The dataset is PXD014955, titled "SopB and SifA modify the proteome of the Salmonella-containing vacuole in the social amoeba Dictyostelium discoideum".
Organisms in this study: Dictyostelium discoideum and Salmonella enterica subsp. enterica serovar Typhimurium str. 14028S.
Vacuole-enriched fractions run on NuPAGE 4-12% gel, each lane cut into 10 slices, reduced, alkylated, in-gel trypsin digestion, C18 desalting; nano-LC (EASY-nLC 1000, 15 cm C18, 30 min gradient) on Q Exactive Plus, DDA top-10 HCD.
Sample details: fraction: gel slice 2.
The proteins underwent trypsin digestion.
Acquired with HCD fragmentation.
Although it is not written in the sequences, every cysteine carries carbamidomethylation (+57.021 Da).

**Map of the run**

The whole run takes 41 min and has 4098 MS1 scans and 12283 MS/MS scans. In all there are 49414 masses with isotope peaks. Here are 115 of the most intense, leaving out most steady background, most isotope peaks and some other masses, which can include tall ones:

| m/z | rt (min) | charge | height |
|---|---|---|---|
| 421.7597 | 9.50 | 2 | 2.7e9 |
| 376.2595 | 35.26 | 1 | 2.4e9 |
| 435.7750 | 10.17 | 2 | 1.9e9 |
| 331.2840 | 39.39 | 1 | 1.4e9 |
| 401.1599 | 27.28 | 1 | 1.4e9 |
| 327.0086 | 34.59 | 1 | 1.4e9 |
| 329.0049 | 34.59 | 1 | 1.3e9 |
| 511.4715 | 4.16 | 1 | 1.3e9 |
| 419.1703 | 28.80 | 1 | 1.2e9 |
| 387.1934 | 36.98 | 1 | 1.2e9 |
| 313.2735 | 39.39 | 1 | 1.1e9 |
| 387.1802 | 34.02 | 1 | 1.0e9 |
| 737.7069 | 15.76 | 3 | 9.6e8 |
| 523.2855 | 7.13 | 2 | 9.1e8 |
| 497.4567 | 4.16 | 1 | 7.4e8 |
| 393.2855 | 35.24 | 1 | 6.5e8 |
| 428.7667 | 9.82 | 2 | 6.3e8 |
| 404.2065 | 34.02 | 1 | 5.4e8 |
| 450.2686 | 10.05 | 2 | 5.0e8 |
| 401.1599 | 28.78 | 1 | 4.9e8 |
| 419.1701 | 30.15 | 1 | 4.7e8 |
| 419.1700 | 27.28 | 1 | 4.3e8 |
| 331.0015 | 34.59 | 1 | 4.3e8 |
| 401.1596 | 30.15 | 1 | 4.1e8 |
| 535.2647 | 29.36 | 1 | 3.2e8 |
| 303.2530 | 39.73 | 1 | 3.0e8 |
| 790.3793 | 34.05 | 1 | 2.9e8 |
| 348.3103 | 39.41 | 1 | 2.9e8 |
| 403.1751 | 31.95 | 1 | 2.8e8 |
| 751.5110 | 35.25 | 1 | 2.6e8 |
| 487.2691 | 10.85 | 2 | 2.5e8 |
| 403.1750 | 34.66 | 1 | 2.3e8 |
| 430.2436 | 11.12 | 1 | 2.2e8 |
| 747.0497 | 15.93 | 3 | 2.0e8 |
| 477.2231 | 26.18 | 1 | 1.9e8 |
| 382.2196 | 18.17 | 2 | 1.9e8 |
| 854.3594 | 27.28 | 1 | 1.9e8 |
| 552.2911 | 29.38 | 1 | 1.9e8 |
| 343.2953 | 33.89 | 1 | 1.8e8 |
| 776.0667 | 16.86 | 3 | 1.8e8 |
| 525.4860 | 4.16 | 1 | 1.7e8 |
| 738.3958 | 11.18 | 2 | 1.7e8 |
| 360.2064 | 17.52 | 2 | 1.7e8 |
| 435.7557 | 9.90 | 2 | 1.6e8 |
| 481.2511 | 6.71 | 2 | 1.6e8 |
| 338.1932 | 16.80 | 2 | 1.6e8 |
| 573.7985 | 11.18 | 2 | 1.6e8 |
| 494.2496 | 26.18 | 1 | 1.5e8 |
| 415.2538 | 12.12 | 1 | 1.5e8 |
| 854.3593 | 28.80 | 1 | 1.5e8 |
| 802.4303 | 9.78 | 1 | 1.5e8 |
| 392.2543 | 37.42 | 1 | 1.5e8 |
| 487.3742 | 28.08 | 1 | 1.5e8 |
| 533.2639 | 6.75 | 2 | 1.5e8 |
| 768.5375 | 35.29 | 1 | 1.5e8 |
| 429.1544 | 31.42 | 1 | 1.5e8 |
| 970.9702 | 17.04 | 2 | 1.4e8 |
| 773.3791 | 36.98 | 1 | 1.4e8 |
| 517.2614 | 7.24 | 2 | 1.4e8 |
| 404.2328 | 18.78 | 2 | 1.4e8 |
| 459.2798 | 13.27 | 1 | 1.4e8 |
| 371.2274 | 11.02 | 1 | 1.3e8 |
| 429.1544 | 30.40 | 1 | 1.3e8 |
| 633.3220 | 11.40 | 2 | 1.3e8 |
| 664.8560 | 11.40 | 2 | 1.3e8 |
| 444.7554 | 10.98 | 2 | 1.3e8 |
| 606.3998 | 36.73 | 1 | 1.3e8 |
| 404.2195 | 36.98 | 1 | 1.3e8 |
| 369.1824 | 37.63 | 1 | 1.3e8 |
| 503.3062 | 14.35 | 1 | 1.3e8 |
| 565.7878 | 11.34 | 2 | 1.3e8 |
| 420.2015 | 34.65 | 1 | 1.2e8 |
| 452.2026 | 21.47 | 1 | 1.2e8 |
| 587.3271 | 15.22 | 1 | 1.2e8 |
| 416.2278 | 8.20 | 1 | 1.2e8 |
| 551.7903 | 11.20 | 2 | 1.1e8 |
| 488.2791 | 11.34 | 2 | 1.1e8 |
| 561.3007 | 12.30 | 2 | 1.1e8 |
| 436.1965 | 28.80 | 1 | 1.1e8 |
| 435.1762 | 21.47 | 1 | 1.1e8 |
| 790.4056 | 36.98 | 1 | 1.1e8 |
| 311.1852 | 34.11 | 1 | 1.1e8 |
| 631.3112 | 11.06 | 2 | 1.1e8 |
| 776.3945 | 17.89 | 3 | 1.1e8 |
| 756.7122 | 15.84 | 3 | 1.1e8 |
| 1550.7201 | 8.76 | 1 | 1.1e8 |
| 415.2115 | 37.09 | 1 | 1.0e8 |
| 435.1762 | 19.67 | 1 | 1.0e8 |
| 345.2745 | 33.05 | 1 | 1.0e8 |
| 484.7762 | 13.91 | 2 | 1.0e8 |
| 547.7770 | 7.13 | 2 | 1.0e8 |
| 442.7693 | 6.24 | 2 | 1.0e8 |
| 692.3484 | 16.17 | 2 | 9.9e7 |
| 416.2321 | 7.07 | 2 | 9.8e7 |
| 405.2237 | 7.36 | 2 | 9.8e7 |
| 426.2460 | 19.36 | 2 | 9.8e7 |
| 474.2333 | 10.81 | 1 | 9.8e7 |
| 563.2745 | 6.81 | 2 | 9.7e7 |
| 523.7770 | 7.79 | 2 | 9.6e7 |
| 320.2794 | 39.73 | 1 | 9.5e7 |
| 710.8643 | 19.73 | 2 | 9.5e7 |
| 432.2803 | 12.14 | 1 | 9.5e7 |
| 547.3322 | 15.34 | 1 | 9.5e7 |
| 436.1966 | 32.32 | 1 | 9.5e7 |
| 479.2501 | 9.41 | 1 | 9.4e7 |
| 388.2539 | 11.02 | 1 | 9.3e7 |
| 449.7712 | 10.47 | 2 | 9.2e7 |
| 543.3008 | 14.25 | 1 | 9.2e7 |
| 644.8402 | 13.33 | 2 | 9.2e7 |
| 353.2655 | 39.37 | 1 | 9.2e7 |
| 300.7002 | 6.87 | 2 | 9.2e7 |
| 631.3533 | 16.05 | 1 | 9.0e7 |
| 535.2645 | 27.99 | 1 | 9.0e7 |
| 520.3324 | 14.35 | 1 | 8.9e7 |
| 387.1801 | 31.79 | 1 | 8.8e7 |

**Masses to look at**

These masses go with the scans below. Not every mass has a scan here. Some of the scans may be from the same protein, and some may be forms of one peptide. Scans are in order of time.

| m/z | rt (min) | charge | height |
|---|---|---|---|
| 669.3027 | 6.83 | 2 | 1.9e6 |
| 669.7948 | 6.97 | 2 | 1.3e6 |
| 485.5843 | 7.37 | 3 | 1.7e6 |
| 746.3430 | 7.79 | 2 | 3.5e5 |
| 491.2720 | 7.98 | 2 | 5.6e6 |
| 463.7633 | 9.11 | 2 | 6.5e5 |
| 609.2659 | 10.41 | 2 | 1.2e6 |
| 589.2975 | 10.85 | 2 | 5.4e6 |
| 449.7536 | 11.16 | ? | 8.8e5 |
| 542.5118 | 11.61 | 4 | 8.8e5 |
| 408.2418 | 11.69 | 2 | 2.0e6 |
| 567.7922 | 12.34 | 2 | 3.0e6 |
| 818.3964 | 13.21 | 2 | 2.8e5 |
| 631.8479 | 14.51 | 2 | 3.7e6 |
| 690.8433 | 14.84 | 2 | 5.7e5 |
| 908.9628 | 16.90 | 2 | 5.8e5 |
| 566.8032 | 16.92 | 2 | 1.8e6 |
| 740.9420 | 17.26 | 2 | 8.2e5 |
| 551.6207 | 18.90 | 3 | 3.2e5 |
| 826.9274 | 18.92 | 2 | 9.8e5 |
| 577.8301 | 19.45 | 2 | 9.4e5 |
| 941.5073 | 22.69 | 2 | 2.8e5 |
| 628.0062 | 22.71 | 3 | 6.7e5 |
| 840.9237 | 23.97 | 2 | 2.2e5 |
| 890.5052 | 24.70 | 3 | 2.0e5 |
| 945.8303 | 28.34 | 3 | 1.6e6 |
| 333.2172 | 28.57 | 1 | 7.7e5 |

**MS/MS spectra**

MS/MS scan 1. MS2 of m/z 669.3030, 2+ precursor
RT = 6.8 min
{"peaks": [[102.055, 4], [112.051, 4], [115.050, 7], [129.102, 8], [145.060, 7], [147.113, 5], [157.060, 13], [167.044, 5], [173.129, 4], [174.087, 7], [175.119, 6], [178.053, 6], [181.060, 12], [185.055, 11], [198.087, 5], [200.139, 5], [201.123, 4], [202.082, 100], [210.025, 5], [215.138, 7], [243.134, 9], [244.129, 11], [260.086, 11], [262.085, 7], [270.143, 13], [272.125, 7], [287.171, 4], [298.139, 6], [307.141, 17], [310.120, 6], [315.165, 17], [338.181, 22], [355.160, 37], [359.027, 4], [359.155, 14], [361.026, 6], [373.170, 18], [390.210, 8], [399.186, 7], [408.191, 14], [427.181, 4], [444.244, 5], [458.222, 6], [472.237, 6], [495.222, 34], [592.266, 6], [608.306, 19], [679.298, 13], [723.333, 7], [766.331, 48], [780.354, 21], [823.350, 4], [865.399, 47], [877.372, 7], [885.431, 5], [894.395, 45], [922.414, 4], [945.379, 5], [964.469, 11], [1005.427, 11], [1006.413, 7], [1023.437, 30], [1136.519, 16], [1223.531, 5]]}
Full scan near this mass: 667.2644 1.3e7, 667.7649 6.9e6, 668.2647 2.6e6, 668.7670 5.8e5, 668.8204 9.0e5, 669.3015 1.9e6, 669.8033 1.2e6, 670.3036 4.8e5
Fragment matches: 147.113 (y1 +K), 307.141 (y2 +C), 408.191 (y3 +T), 495.222 (y4 +S), 608.306 (y5 +I), 723.333 (y6 +D), 780.354 (y7 +G), 894.395 (y8 +N), 1023.437 (y9 +E), 1136.519 (y10 +L), 202.082 (b2 +SN), 315.165 (b3 +L), 129.102 (y1-H2O), 877.372 (y8-NH3), 1005.427 (y9-H2O), 1006.413 (y9-NH3), 185.055 (b2-NH3), 298.139 (b3-NH3), 427.181 (b4-NH3), 174.087 (a2), 287.171 (a3), 173.129 (internal-IS-CO), 201.123 (internal-IS), 215.138 (internal-LE-CO), 243.134 (internal-LE), 262.085 (internal-TC), 373.170 (internal-GDIS), 102.055 (imm(E))
Call: SNLENGDISTCK
Confidence: high
From: Myosin-I heavy chain (myoI, Q9U1M8)

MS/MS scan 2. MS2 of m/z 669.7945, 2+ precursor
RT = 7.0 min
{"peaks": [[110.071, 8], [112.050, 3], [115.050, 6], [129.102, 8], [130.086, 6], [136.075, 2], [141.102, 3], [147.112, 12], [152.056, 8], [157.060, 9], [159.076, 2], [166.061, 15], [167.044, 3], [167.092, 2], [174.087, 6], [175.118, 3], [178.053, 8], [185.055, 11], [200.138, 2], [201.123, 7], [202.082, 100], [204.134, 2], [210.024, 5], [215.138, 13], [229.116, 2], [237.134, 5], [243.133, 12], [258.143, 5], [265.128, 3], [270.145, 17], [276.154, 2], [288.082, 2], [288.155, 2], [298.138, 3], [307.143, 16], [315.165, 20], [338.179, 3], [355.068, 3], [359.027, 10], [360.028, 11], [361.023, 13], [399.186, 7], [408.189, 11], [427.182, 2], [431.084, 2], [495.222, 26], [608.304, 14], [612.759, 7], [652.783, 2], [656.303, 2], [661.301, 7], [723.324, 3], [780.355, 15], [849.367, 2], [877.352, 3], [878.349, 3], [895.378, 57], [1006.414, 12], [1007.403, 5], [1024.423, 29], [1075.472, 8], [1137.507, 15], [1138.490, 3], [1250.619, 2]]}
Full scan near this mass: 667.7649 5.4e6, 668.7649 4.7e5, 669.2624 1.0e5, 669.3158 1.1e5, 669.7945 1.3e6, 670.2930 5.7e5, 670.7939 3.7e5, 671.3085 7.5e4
Compared with scan 1, this peptide measures about 0.98 Da heavier. The peaks in common include scan 1's b2, b3, y1, y2, y3, y4, y5 and y7. Shifted by that mass: that scan's y8 to 895.378, y9 to 1024.423, y10 to 1137.507.
Fragment matches: 147.112 (y1 +K), 307.143 (y2 +C), 408.189 (y3 +T), 495.222 (y4 +S), 608.304 (y5 +I), 780.355 (y7 +GD), 895.378 (y8 +N[Deamidated]), 1024.423 (y9 +E), 1137.507 (y10 +L), 202.082 (b2 +SN), 315.165 (b3 +L), 129.102 (y1-H2O), 130.086 (y1-NH3), 878.349 (y8-NH3), 1006.414 (y9-H2O), 1007.403 (y9-NH3), 185.055 (b2-NH3), 298.138 (b3-NH3), 427.182 (b4-NH3), 174.087 (a2), 201.123 (internal-IS), 215.138 (internal-LE-CO), 229.116 (internal-DI), 243.133 (internal-LE), 288.082 (internal-N[Deamidated]GD)
Call: SNLEN[Deamidated]GDISTCK
Confidence: high
From: Myosin-I heavy chain (myoI, Q9U1M8)

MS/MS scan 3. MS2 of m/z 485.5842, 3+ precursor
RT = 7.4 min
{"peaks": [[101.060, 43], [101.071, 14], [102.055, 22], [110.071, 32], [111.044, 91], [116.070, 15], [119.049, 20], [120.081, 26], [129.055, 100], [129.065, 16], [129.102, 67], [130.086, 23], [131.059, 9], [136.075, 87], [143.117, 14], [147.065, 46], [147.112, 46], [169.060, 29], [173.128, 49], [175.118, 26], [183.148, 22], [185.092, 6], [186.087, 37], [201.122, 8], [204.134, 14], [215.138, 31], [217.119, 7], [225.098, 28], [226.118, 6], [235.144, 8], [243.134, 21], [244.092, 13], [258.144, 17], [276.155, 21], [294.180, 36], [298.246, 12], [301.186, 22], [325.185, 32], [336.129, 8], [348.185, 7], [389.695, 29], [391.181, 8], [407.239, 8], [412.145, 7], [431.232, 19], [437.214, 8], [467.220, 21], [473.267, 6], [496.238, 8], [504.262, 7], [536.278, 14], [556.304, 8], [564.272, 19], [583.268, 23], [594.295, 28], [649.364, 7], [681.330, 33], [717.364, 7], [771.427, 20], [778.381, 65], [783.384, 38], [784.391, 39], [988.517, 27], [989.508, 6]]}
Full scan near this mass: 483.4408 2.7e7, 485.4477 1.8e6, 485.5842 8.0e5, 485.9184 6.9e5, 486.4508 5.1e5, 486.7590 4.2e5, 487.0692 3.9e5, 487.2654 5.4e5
Fragment matches: 175.118 (y1 +R), 431.232 (y3 +QQ), 594.295 (y4 +Y), 681.330 (y5 +S), 778.381 (y6 +P), 389.695 (y6++), 988.517 (y8 +PI), 243.134 (b2 +LE), 467.220 (b4 +SH), 564.272 (b5 +P), 215.138 (a2), 536.278 (a5), 101.071 (imm(Q)), 102.055 (imm(E)), 110.071 (imm(H)), 136.075 (imm(Y))
Call: LESHPIPSYQQR
Confidence: high
From: Myosin-I heavy chain (myoI, Q9U1M8)

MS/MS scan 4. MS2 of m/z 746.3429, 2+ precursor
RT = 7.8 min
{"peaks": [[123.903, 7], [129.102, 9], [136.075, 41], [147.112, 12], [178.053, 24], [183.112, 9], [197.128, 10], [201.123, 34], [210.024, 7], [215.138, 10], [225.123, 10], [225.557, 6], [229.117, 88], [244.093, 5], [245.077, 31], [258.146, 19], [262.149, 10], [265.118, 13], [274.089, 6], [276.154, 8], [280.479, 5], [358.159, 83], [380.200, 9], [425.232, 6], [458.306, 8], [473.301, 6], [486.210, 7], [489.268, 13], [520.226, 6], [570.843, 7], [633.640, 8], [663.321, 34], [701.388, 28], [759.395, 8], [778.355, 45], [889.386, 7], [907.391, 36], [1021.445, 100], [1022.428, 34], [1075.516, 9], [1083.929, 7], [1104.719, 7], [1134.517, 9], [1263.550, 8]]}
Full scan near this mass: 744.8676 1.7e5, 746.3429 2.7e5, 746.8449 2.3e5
Fragment matches: 147.112 (y1 +K), 276.154 (y2 +E), 489.268 (y4 +NV), 663.321 (y6 +SS), 778.355 (y7 +D), 907.391 (y8 +E), 1021.445 (y9 +N), 1134.517 (y10 +I), 1263.550 (y11 +E), 229.117 (b2 +ID), 358.159 (b3 +E), 129.102 (y1-H2O), 258.146 (y2-H2O), 889.386 (y8-H2O), 201.123 (a2), 244.093 (internal-NE), 245.077 (internal-DE)
Call: IDEINEDSSNVEK
Confidence: high
From: Ras guanine nucleotide exchange factor glfB (gflB, Q54L90)

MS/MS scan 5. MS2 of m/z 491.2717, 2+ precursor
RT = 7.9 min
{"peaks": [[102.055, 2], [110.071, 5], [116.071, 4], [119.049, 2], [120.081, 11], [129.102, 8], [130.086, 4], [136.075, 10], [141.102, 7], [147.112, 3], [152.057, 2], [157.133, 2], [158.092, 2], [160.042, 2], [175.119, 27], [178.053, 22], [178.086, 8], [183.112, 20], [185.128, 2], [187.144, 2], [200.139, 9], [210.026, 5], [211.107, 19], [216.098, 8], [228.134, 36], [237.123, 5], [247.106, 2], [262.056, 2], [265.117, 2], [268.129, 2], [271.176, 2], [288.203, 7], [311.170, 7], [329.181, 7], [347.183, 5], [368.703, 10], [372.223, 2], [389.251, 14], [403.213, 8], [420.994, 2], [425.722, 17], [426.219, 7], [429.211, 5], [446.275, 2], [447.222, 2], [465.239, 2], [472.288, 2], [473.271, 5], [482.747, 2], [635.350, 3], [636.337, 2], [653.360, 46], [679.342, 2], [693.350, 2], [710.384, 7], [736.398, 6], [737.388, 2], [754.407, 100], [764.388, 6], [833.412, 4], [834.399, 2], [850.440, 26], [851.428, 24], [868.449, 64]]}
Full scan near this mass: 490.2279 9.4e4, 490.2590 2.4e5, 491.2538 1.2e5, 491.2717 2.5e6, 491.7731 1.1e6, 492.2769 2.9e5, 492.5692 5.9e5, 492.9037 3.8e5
Fragment matches: 175.119 (y1 +R), 288.203 (y2 +I), 389.251 (y3 +T), 653.360 (y5 +YT), 754.407 (y6 +T), 868.449 (y7 +N), 228.134 (b2 +IN), 329.181 (b3 +T), 158.092 (y1-NH3), 271.176 (y2-NH3), 372.223 (y3-NH3), 472.288 (y4-H2O), 473.271 (y4-NH3), 635.350 (y5-H2O), 636.337 (y5-NH3), 736.398 (y6-H2O), 737.388 (y6-NH3), 368.703 (y6-H2O++), 850.440 (y7-H2O), 851.428 (y7-NH3), 425.722 (y7-H2O++), 426.219 (y7-NH3++), 211.107 (b2-NH3), 311.170 (b3-H2O), 200.139 (a2), 216.098 (internal-NT), 237.123 (internal-TY-CO), 247.106 (internal-TY-H2O), 265.117 (internal-TY), 136.075 (imm(Y))
Call: INTYTTIR
Confidence: high
From: Myosin-I heavy chain (myoI, Q9U1M8)

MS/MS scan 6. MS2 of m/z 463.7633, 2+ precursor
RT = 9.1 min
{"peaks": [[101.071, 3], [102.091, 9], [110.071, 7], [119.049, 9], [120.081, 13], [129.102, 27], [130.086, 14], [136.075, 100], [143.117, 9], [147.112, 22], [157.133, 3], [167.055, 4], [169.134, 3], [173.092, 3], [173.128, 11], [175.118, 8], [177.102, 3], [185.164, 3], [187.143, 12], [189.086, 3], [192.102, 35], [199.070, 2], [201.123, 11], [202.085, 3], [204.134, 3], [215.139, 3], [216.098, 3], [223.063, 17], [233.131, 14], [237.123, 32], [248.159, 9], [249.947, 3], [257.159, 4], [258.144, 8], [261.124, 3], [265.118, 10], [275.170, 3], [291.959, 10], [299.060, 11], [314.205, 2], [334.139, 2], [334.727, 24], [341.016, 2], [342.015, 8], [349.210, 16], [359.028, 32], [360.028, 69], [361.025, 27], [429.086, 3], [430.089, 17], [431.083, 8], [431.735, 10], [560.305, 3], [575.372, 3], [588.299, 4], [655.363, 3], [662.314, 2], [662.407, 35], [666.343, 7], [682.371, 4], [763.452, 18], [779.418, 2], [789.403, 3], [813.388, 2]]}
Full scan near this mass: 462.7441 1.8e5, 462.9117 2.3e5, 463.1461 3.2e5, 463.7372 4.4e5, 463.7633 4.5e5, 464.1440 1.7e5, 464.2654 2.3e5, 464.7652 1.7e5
Fragment matches: 147.112 (y1 +K), 248.159 (y2 +T), 349.210 (y3 +T), 575.372 (y5 +IL), 662.407 (y6 +S), 763.452 (y7 +T), 265.118 (b2 +YT), 129.102 (y1-H2O), 130.086 (y1-NH3), 334.139 (b3-H2O), 560.305 (b5-H2O), 237.123 (a2), 314.205 (internal-SIL), 136.075 (imm(Y))
Call: YTSILTTK
Confidence: high
From: U3 snoRNP protein (nol6, Q54EN2)

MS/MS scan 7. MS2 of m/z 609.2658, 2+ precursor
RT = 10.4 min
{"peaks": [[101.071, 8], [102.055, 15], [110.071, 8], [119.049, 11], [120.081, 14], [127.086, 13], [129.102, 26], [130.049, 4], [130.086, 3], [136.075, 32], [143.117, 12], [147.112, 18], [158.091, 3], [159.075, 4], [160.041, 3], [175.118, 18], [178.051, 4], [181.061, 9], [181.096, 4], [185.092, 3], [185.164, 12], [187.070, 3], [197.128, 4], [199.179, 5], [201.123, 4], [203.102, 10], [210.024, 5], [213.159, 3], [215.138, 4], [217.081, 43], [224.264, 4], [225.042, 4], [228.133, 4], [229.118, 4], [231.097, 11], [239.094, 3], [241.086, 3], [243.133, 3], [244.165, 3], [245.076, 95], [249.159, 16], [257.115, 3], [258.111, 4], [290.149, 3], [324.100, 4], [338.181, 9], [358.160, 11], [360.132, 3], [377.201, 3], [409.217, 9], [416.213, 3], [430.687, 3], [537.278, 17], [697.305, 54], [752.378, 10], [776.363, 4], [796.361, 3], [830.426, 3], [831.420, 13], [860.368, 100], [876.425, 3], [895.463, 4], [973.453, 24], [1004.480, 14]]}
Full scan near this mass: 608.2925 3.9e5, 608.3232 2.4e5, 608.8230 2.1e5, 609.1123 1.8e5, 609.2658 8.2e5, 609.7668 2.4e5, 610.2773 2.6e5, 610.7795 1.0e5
Fragment matches: 175.118 (y1 +R), 338.181 (y2 +Y), 409.217 (y3 +A), 537.278 (y4 +Q), 697.305 (y5 +C), 860.368 (y6 +Y), 430.687 (y6++), 973.453 (y7 +I), 245.076 (b2 +DE), 358.160 (b3 +I), 158.091 (y1-NH3), 217.081 (a2), 215.138 (internal-EI-CO), 243.133 (internal-EI), 324.100 (internal-YC), 360.132 (internal-CQA), 101.071 (imm(Q)), 102.055 (imm(E)), 136.075 (imm(Y))
Call: DEIYCQAYR
Confidence: high
From: Myosin-I heavy chain (myoI, Q9U1M8)

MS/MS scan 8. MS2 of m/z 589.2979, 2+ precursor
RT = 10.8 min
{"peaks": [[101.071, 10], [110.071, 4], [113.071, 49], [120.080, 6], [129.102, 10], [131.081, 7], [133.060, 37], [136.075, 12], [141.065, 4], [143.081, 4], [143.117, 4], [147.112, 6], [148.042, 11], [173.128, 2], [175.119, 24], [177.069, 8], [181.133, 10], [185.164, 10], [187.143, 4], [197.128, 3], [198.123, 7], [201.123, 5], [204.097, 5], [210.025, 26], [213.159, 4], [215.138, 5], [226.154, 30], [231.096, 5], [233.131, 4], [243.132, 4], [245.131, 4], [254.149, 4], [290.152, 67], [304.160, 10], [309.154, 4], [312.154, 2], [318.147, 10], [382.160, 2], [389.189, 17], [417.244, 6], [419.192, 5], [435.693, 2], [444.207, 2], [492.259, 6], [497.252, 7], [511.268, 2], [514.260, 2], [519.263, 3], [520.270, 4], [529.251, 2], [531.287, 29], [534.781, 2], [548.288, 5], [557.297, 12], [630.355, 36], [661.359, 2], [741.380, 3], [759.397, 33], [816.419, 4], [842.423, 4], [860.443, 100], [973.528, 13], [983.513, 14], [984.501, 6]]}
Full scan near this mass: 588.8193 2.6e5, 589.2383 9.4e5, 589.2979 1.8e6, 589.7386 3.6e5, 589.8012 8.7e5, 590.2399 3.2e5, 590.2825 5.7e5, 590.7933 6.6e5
Fragment matches: -
Call: unknown

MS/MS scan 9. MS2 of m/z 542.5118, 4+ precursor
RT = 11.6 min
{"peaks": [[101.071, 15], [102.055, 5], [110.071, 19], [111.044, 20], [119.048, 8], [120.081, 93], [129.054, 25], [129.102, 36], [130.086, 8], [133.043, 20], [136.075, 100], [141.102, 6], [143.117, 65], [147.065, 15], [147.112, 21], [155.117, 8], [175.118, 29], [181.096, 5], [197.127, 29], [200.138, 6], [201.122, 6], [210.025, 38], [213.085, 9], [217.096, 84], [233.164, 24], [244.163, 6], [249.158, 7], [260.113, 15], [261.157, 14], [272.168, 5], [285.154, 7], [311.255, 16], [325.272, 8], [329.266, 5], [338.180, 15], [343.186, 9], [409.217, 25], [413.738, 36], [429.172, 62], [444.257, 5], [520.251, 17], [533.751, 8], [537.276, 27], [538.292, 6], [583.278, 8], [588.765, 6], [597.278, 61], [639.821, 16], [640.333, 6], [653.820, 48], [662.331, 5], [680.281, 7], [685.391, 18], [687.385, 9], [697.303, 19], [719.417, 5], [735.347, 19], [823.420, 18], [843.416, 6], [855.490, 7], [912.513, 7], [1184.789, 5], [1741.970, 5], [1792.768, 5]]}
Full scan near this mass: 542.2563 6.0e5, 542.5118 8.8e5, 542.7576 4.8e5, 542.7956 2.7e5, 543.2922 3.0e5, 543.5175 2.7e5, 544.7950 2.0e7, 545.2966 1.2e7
Fragment matches: 175.118 (y1 +R), 338.180 (y2 +Y), 409.217 (y3 +A), 537.276 (y4 +Q), 697.303 (y5 +C), 597.278 (b10++), 653.820 (b11++ +I), 735.347 (b12++ +Y), 520.251 (y4-NH3), 680.281 (y5-NH3), 588.765 (b10-NH3++), 143.117 (a2), 101.071 (imm(Q)), 102.055 (imm(E)), 110.071 (imm(H)), 133.043 (imm(C(cam))), 136.075 (imm(Y))
Call: GIENHELRDEIYCQAYR at M+1
Confidence: fairly high
From: Myosin-I heavy chain (myoI, Q9U1M8)

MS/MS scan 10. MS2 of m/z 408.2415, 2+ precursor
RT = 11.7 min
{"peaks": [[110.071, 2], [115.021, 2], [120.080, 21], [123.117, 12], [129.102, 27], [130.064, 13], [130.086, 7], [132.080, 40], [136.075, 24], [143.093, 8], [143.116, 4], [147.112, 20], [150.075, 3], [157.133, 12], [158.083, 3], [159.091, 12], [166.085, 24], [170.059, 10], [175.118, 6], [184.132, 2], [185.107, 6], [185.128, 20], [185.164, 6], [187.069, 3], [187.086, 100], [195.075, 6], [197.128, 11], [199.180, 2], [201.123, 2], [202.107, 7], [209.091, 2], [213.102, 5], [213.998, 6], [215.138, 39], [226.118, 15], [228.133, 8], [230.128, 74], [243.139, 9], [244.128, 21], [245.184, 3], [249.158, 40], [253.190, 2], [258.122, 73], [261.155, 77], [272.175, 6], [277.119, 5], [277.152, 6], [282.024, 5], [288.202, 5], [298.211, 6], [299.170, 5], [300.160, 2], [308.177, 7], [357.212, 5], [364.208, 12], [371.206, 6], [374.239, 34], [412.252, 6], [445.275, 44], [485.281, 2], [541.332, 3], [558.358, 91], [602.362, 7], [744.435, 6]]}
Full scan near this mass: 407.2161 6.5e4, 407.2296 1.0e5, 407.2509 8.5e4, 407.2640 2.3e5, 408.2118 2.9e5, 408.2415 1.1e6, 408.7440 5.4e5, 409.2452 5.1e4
Fragment matches: 147.112 (y1 +K), 261.155 (y2 +N), 374.239 (y3 +I), 445.275 (y4 +A), 558.358 (y5 +L), 744.435 (y6 +W), 258.122 (b2 +AW), 371.206 (b3 +L), 129.102 (y1-H2O), 130.086 (y1-NH3), 244.128 (y2-NH3), 357.212 (y3-NH3), 541.332 (y5-NH3), 364.208 (y6-NH3++), 230.128 (a2), 157.133 (internal-LA-CO), 185.128 (internal-LA), 228.133 (internal-IN), 298.211 (internal-LAI), 299.170 (internal-AIN), 412.252 (internal-LAIN), 159.091 (imm(W))
Call: AWLAINK
Confidence: high
From: Myosin-I heavy chain (myoI, Q9U1M8)

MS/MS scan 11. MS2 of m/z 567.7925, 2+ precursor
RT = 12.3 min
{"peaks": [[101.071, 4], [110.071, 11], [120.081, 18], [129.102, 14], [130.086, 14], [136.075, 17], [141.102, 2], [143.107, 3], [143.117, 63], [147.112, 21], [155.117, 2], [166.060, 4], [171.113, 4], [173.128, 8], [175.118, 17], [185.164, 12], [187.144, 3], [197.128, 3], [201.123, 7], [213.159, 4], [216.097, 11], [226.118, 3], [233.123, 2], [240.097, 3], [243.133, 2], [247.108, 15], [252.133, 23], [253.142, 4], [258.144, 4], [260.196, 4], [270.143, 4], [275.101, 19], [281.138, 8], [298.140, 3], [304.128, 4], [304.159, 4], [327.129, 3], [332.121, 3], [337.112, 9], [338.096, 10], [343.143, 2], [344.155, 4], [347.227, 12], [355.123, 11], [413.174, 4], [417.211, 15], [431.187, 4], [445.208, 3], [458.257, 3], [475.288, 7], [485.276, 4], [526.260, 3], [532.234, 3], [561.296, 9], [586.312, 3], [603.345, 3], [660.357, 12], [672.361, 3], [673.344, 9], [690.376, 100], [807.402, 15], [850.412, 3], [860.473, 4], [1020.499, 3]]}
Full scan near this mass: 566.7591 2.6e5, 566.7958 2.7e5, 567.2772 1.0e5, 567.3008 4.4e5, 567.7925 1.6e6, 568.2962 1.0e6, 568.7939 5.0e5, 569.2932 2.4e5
Fragment matches: 147.112 (y1 +K), 260.196 (y2 +I), 347.227 (y3 +S), 475.288 (y4 +Q), 603.345 (y5 +Q), 690.376 (y6 +S), 860.473 (y8 +GI), 275.101 (b2 +[Gln->pyro-Glu]-QY), 332.121 (b3 +G), 445.208 (b4 +I), 532.234 (b5 +S), 129.102 (y1-H2O), 130.086 (y1-NH3), 458.257 (y4-NH3), 586.312 (y5-NH3), 672.361 (y6-H2O), 673.344 (y6-NH3), 247.108 (a2), 304.128 (a3), 417.211 (a4), 143.117 (internal-GI-CO), 171.113 (internal-GI), 173.128 (internal-IS-CO), 201.123 (internal-IS), 216.097 (internal-SQ), 258.144 (internal-GIS), 344.155 (internal-SQQ), 431.187 (internal-SQQS), 101.071 (imm(Q)), 136.075 (imm(Y))
Call: [Gln->pyro-Glu]-QYGISQQSIK
Confidence: high
From: Myosin-I heavy chain (myoI, Q9U1M8)

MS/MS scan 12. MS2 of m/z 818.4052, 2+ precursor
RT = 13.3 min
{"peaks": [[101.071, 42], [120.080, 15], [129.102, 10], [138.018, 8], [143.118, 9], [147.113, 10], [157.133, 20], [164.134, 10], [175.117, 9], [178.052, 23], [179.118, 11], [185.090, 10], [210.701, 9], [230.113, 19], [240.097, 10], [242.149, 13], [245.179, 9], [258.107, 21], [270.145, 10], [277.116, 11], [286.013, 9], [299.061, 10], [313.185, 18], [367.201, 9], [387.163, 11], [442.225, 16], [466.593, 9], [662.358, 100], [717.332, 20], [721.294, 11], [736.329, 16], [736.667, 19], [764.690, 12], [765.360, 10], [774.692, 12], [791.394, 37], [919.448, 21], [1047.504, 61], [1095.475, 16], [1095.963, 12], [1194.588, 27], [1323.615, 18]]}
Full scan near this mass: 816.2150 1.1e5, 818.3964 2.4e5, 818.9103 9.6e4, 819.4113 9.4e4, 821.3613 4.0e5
Fragment matches: 175.117 (y1 +R), 662.358 (y5), 791.394 (y6 +E), 919.448 (y7 +Q), 1047.504 (y8 +Q), 1194.588 (y9 +F), 1323.615 (y10 +E), 313.185 (b3 +AIQ), 442.225 (b4 +E), 717.332 (y11-H2O++), 157.133 (a2), 230.113 (internal-QE-CO), 240.097 (internal-QE-H2O), 242.149 (internal-IQ), 258.107 (internal-QE), 277.116 (internal-EF), 101.071 (imm(Q)), 120.080 (imm(F))
Call: AIQEFQQEPYNLR
Confidence: fairly high
From: Ras guanine nucleotide exchange factor P (gefP, Q54TK8)

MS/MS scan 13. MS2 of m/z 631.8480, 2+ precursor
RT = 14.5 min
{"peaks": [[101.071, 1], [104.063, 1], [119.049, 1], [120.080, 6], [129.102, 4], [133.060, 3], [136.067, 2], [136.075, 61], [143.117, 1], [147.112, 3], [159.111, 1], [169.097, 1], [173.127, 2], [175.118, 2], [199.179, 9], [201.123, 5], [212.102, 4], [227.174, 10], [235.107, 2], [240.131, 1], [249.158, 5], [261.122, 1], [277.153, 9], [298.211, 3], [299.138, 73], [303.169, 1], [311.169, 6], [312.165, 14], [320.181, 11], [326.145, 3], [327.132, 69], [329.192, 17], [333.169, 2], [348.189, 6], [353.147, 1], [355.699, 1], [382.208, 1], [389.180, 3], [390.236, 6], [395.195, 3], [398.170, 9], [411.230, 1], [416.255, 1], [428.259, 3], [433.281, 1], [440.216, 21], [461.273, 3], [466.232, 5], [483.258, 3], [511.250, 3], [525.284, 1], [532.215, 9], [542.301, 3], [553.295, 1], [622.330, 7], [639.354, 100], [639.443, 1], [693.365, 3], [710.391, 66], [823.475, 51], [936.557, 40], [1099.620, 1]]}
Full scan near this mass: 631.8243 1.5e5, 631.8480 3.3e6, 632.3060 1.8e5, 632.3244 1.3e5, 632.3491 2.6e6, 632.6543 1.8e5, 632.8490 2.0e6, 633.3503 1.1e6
Fragment matches: -
Call: none found

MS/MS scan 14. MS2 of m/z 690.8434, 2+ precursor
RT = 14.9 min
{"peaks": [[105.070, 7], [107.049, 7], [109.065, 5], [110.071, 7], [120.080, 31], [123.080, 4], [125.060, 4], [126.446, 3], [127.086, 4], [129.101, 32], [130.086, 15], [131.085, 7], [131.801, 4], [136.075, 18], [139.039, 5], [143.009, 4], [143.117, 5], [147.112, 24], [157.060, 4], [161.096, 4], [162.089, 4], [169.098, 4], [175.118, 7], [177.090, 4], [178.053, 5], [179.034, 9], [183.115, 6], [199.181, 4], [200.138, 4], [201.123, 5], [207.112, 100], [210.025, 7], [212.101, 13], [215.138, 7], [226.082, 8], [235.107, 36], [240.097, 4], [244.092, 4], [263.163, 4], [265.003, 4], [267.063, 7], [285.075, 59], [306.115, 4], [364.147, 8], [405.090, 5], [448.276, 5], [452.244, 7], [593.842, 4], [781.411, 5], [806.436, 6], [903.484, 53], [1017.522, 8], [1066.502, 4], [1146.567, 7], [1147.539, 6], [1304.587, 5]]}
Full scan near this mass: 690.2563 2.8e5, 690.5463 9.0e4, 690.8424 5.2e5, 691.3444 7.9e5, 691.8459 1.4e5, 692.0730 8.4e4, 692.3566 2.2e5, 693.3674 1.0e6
Fragment matches: 147.112 (y1 +K), 448.276 (y4 +STI), 806.436 (y7 +NPF), 903.484 (y8 +P), 452.244 (y8++), 1017.522 (y9 +N), 1146.567 (y10 +E), 235.107 (b2 +SF), 364.147 (b3 +E), 129.101 (y1-H2O), 130.086 (y1-NH3), 207.112 (a2), 212.101 (internal-NP), 215.138 (internal-TI), 226.082 (internal-EN-H2O), 244.092 (internal-EN), 120.080 (imm(F))
Call: SFENPNPFSTIK
Confidence: high
From: Major facilitator superfamily protein (DDB_G0272783, Q86B08)

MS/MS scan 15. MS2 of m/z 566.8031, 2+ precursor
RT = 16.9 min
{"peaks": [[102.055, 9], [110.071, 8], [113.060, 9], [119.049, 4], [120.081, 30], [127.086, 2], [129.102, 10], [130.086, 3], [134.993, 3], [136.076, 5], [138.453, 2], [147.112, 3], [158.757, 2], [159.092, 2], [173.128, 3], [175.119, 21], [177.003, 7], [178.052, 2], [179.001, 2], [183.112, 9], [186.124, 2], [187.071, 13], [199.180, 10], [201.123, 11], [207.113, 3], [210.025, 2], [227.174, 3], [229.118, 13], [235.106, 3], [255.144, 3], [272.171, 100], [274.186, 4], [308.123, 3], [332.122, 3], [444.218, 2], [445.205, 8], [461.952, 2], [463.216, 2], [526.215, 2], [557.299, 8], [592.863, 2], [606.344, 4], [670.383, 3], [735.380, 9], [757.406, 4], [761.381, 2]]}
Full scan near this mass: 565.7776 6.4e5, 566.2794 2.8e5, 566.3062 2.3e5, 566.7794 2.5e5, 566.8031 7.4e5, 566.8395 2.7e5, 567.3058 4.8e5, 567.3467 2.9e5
Fragment matches: 175.119 (y1 +R), 272.171 (y2 +P), 444.218 (y4 +GD), 557.299 (y5 +I), 670.383 (y6 +I), 757.406 (y7 +S), 229.118 (b2 +ID), 463.216 (b4 +FS), 255.144 (y2-NH3), 445.205 (b4-H2O), 201.123 (a2), 199.180 (internal-II-CO), 207.113 (internal-FS-CO), 227.174 (internal-II), 235.106 (internal-FS), 120.081 (imm(F))
Call: IDFSIIGDPR
Confidence: high
From: Ras guanine nucleotide exchange factor glfB (gflB, Q54L90)

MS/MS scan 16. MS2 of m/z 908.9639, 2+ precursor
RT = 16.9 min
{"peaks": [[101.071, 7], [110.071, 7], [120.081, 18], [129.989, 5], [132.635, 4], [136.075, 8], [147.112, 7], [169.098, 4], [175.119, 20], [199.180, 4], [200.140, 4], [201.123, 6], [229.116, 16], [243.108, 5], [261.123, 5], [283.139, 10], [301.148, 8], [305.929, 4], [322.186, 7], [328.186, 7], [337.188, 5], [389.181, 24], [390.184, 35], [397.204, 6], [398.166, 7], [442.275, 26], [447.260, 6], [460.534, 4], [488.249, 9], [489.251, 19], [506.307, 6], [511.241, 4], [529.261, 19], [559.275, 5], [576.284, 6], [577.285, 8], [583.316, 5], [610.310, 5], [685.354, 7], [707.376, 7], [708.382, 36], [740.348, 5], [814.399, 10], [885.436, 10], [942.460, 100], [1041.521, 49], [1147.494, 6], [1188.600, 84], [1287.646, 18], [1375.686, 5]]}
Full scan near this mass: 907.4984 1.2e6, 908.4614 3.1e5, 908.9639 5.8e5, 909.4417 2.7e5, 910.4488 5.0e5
Fragment matches: 175.119 (y1 +R), 442.275 (y4 +PAV), 685.354 (y6 +NE), 814.399 (y7 +E), 885.436 (y8 +A), 942.460 (y9 +G), 1041.521 (y10 +V), 1188.600 (y11 +F), 1287.646 (y12 +V), 229.116 (b2 +LD), 328.186 (b3 +V), 529.261 (b5 +NS), 511.241 (b5-H2O), 610.310 (b6-H2O), 201.123 (a2), 169.098 (internal-PA), 283.139 (internal-VNS-H2O), 301.148 (internal-VNS), 397.204 (internal-EPAV), 120.081 (imm(F))
Call: LDVNSVFVGAENEPAVR at M+1
Confidence: high
From: Ras guanine nucleotide exchange factor glfB (gflB, Q54L90)

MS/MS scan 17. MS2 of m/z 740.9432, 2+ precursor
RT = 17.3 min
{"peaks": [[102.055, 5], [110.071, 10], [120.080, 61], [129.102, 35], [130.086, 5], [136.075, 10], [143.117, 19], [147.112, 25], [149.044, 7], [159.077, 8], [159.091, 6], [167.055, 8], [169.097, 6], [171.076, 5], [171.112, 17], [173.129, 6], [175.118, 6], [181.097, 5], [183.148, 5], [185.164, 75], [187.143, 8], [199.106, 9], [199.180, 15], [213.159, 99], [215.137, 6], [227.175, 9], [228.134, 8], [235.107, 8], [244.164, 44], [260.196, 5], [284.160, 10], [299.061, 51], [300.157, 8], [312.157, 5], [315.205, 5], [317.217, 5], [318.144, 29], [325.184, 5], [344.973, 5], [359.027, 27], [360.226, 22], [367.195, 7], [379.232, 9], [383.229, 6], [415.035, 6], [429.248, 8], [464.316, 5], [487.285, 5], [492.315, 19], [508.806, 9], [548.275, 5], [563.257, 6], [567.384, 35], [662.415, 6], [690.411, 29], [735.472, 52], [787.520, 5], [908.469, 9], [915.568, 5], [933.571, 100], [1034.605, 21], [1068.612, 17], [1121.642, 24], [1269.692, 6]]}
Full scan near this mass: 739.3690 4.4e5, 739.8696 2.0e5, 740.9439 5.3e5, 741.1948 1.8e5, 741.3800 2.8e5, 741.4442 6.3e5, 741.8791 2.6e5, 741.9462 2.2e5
Fragment matches: 147.112 (y1 +K), 244.164 (y2 +P), 567.384 (y5 +PIL), 735.472 (y7 +PA), 933.571 (y9 +PT), 1121.642 (y11 +ST), 213.159 (b2 +LV), 360.226 (b3 +F), 129.102 (y1-H2O), 130.086 (y1-NH3), 915.568 (y9-H2O), 508.806 (y10-H2O++), 429.248 (b4-H2O), 185.164 (a2), 169.097 (internal-PA), 171.112 (internal-TP-CO), 181.097 (internal-TP-H2O), 199.106 (internal-TP), 199.180 (internal-IL-CO), 227.175 (internal-IL), 235.107 (internal-FS), 367.195 (internal-PTPA), 379.232 (internal-PAPI), 492.315 (internal-PAPIL), 120.080 (imm(F))
Call: LVFSTPTPAPILPK
Confidence: high
From: Ras guanine nucleotide exchange factor P (gefP, Q54TK8)

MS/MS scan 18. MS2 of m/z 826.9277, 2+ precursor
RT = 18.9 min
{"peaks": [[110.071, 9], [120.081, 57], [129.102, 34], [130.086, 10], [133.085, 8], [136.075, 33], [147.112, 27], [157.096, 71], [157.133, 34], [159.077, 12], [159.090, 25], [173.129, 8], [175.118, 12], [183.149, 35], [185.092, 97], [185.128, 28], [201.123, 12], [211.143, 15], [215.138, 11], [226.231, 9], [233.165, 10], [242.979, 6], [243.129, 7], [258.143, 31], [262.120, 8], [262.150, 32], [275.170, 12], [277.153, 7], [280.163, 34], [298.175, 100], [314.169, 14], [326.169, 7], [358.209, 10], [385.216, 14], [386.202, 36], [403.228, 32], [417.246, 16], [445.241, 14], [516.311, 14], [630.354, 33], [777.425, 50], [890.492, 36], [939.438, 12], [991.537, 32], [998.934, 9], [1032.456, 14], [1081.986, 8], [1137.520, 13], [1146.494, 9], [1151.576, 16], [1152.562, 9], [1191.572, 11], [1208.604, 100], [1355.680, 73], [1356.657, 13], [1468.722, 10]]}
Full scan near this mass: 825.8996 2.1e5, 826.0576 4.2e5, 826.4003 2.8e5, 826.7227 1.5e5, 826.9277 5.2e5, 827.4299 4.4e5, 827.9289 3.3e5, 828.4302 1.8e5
Fragment matches: 147.112 (y1 +K), 275.170 (y2 +Q), 403.228 (y3 +Q), 516.311 (y4 +I), 630.354 (y5 +N), 777.425 (y6 +F), 1151.576 (y9 +CTL), 1208.604 (y10 +G), 1355.680 (y11 +F), 185.092 (b2 +SP), 298.175 (b3 +L), 445.241 (b4 +F), 1137.520 (b10), 129.102 (y1-H2O), 130.086 (y1-NH3), 258.143 (y2-NH3), 385.216 (y3-H2O), 386.202 (y3-NH3), 1191.572 (y10-NH3), 280.163 (b3-H2O), 157.096 (a2), 417.246 (a4), 183.149 (internal-PL-CO), 211.143 (internal-PL), 215.138 (internal-TL), 262.120 (internal-FN), 358.209 (internal-PLF), 120.081 (imm(F))
Call: SPLFGCTLFNIQQK
Confidence: high
From: Myosin-I heavy chain (myoI, Q9U1M8)

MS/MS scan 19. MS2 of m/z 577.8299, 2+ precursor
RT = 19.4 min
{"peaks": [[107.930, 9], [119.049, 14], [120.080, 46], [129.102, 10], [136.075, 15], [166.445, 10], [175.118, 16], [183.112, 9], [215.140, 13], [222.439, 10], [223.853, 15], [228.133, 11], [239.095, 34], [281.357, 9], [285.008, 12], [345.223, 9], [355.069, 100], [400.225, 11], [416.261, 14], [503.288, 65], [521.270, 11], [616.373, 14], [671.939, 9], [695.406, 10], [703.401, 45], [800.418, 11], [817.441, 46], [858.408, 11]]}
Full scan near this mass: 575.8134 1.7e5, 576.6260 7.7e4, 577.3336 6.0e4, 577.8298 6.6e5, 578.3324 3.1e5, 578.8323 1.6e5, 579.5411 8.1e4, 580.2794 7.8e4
Fragment matches: 175.118 (y1 +R), 416.261 (y3 +QL), 503.288 (y4 +S), 616.373 (y5 +L), 703.401 (y6 +S), 817.441 (y7 +N), 800.418 (y7-NH3), 400.225 (y7-H2O++), 521.270 (b5-H2O)
Call: [Gln->pyro-Glu]-QLINSLSQLR
Confidence: high
From: Ras guanine nucleotide exchange factor glfB (gflB, Q54L90)

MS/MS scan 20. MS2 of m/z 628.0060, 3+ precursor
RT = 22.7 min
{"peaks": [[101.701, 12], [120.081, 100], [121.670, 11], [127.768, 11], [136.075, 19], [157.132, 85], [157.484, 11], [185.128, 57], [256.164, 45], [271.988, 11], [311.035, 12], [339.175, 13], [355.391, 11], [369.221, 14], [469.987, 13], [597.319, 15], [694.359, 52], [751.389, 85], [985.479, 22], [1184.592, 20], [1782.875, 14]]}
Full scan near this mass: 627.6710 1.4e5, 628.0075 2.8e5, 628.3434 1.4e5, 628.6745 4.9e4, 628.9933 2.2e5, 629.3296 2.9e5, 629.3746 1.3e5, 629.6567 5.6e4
Fragment matches: 597.319 (y4), 694.359 (y5 +P), 751.389 (y6 +G), 985.479 (y8 +SF), 1184.592 (y10 +AQ), 185.128 (b2 +AI), 256.164 (b3 +A), 339.175 (y5-NH3++), 157.132 (a2), 120.081 (imm(F))
Call: AIAIQSIAQSFGPQFFR at M+1
Confidence: fairly high
From: Ras guanine nucleotide exchange factor glfB (gflB, Q54L90)

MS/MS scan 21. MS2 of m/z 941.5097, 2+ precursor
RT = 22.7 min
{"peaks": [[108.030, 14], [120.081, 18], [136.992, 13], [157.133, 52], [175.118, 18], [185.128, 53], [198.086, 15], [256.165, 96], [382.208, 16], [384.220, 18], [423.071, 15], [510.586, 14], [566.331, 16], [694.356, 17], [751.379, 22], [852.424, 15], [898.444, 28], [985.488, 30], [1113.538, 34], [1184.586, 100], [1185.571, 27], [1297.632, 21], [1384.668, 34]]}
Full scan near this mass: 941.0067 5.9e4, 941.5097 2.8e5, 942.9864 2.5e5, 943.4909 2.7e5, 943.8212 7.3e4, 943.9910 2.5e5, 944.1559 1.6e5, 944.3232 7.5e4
Fragment matches: 175.118 (y1 +R), 694.356 (y5), 751.379 (y6 +G), 898.444 (y7 +F), 985.488 (y8 +S), 1113.538 (y9 +Q), 1184.586 (y10 +A), 185.128 (b2 +AI), 256.165 (b3 +A), 566.331 (b6-H2O), 157.133 (a2), 120.081 (imm(F))
Call: AIAIQSIAQSFGPQFFR at M+1
Confidence: high
From: Ras guanine nucleotide exchange factor glfB (gflB, Q54L90)

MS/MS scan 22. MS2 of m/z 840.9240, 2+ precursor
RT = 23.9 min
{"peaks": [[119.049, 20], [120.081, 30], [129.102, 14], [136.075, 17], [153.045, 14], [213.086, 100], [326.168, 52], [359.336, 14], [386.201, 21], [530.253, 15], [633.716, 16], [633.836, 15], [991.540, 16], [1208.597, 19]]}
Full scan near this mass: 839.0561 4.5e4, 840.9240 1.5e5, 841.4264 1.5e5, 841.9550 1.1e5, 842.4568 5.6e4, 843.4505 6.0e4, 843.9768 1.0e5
Fragment matches: 991.540 (y8), 1208.597 (y10 +GC), 213.086 (b2 +[Formyl]-SP), 326.168 (b3 +L), 530.253 (b5 +FG), 129.102 (y1-H2O), 386.201 (y3-NH3), 120.081 (imm(F))
Call: [Formyl]-SPLFGCTLFNIQQK
Confidence: very low
From: Myosin-I heavy chain (myoI, Q9U1M8), if the peptide is right

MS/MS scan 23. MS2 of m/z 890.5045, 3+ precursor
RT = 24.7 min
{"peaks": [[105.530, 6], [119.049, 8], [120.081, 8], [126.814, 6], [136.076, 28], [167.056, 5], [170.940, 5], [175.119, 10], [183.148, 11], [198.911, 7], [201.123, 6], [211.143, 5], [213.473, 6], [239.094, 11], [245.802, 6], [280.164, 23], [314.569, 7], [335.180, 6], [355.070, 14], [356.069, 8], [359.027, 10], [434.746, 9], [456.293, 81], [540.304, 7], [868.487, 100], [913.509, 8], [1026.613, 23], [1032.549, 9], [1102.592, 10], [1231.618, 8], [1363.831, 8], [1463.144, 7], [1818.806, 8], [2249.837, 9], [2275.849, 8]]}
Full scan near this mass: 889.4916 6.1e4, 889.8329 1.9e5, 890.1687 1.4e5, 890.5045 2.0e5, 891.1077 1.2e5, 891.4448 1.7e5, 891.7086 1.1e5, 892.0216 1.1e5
Fragment matches: 175.119 (y1 +R), 456.293 (y4 +PAL), 868.487 (y8), 434.746 (y8++), 1102.592 (y10 +AY), 1231.618 (y11 +E), 1026.613 (b10), 183.148 (internal-LP-CO), 201.123 (internal-IS), 211.143 (internal-LP), 540.304 (internal-PLSIE), 136.076 (imm(Y))
Call: LISTIQSLGLPLSIEAYPSIDPALR at M+2
Confidence: fairly high
From: U3 snoRNP protein (nol6, Q54EN2)

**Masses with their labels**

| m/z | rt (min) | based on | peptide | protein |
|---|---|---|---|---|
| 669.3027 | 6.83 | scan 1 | SNLENGDISTCK | myoI |
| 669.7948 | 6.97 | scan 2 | SNLEN[Deamidated]GDISTCK | myoI |
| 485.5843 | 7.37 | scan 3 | LESHPIPSYQQR | myoI |
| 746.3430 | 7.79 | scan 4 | IDEINEDSSNVEK | gflB |
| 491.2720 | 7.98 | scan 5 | INTYTTIR | myoI |
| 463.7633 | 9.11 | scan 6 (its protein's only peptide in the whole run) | YTSILTTK | nol6 (rests on one peptide) |
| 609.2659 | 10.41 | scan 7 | DEIYCQAYR | myoI |
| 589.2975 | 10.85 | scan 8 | no label | - |
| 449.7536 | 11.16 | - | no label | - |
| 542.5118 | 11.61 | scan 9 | GIENHELRDEIYCQAYR at M+1 | myoI |
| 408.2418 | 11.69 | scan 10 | AWLAINK | myoI |
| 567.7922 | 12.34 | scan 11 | [Gln->pyro-Glu]-QYGISQQSIK | myoI |
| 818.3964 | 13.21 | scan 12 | AIQEFQQEPYNLR | gefP |
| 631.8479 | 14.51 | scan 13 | no label | - |
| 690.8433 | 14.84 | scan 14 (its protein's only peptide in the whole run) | SFENPNPFSTIK | Major facilitator superfamily protein (Q86B08) (rests on one peptide) |
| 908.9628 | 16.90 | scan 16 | LDVNSVFVGAENEPAVR at M+1 | gflB |
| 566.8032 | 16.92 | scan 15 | IDFSIIGDPR | gflB |
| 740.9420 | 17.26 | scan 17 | LVFSTPTPAPILPK | gefP |
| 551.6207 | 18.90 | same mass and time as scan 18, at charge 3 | SPLFGCTLFNIQQK | myoI |
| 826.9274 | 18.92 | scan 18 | SPLFGCTLFNIQQK | myoI |
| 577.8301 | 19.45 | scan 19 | [Gln->pyro-Glu]-QLINSLSQLR | gflB |
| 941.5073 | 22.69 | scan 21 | AIAIQSIAQSFGPQFFR at M+1 | gflB |
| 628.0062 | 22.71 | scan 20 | AIAIQSIAQSFGPQFFR at M+1 | gflB |
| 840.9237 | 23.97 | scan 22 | [Formyl]-SPLFGCTLFNIQQK (only a guess) | myoI, if the peptide is right |
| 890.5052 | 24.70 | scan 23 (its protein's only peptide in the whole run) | LISTIQSLGLPLSIEAYPSIDPALR at M+2 | nol6 (rests on one peptide) |
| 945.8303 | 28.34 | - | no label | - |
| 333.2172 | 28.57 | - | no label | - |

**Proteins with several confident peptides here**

- Scans 1, 2, 3, 5, 7, 9, 10, 11 and 18: 8 peptides of Myosin-I heavy chain (myoI, Q9U1M8). These scans cover residues 1947-1963, 2027-2038, 2052-2063, 2076-2083, 2092-2101, 2267-2280 and 2286-2292 of its 2357 residues. Scan 22 may belong here too.
- Scans 4, 15, 16, 19, 20 and 21: 5 peptides of Ras guanine nucleotide exchange factor glfB (gflB, Q54L90). These scans cover residues 679-695, 706-715, 759-768, 793-809 and 1435-1447 of its 1601 residues.
- Scans 6 and 23: 2 peptides of U3 snoRNP protein (nol6, Q54EN2). These scans cover residues 755-787 of its 1278 residues.
- Scans 12 and 17: 2 peptides of Ras guanine nucleotide exchange factor P (gefP, Q54TK8). These scans cover residues 1244-1257 and 1457-1469 of its 1502 residues.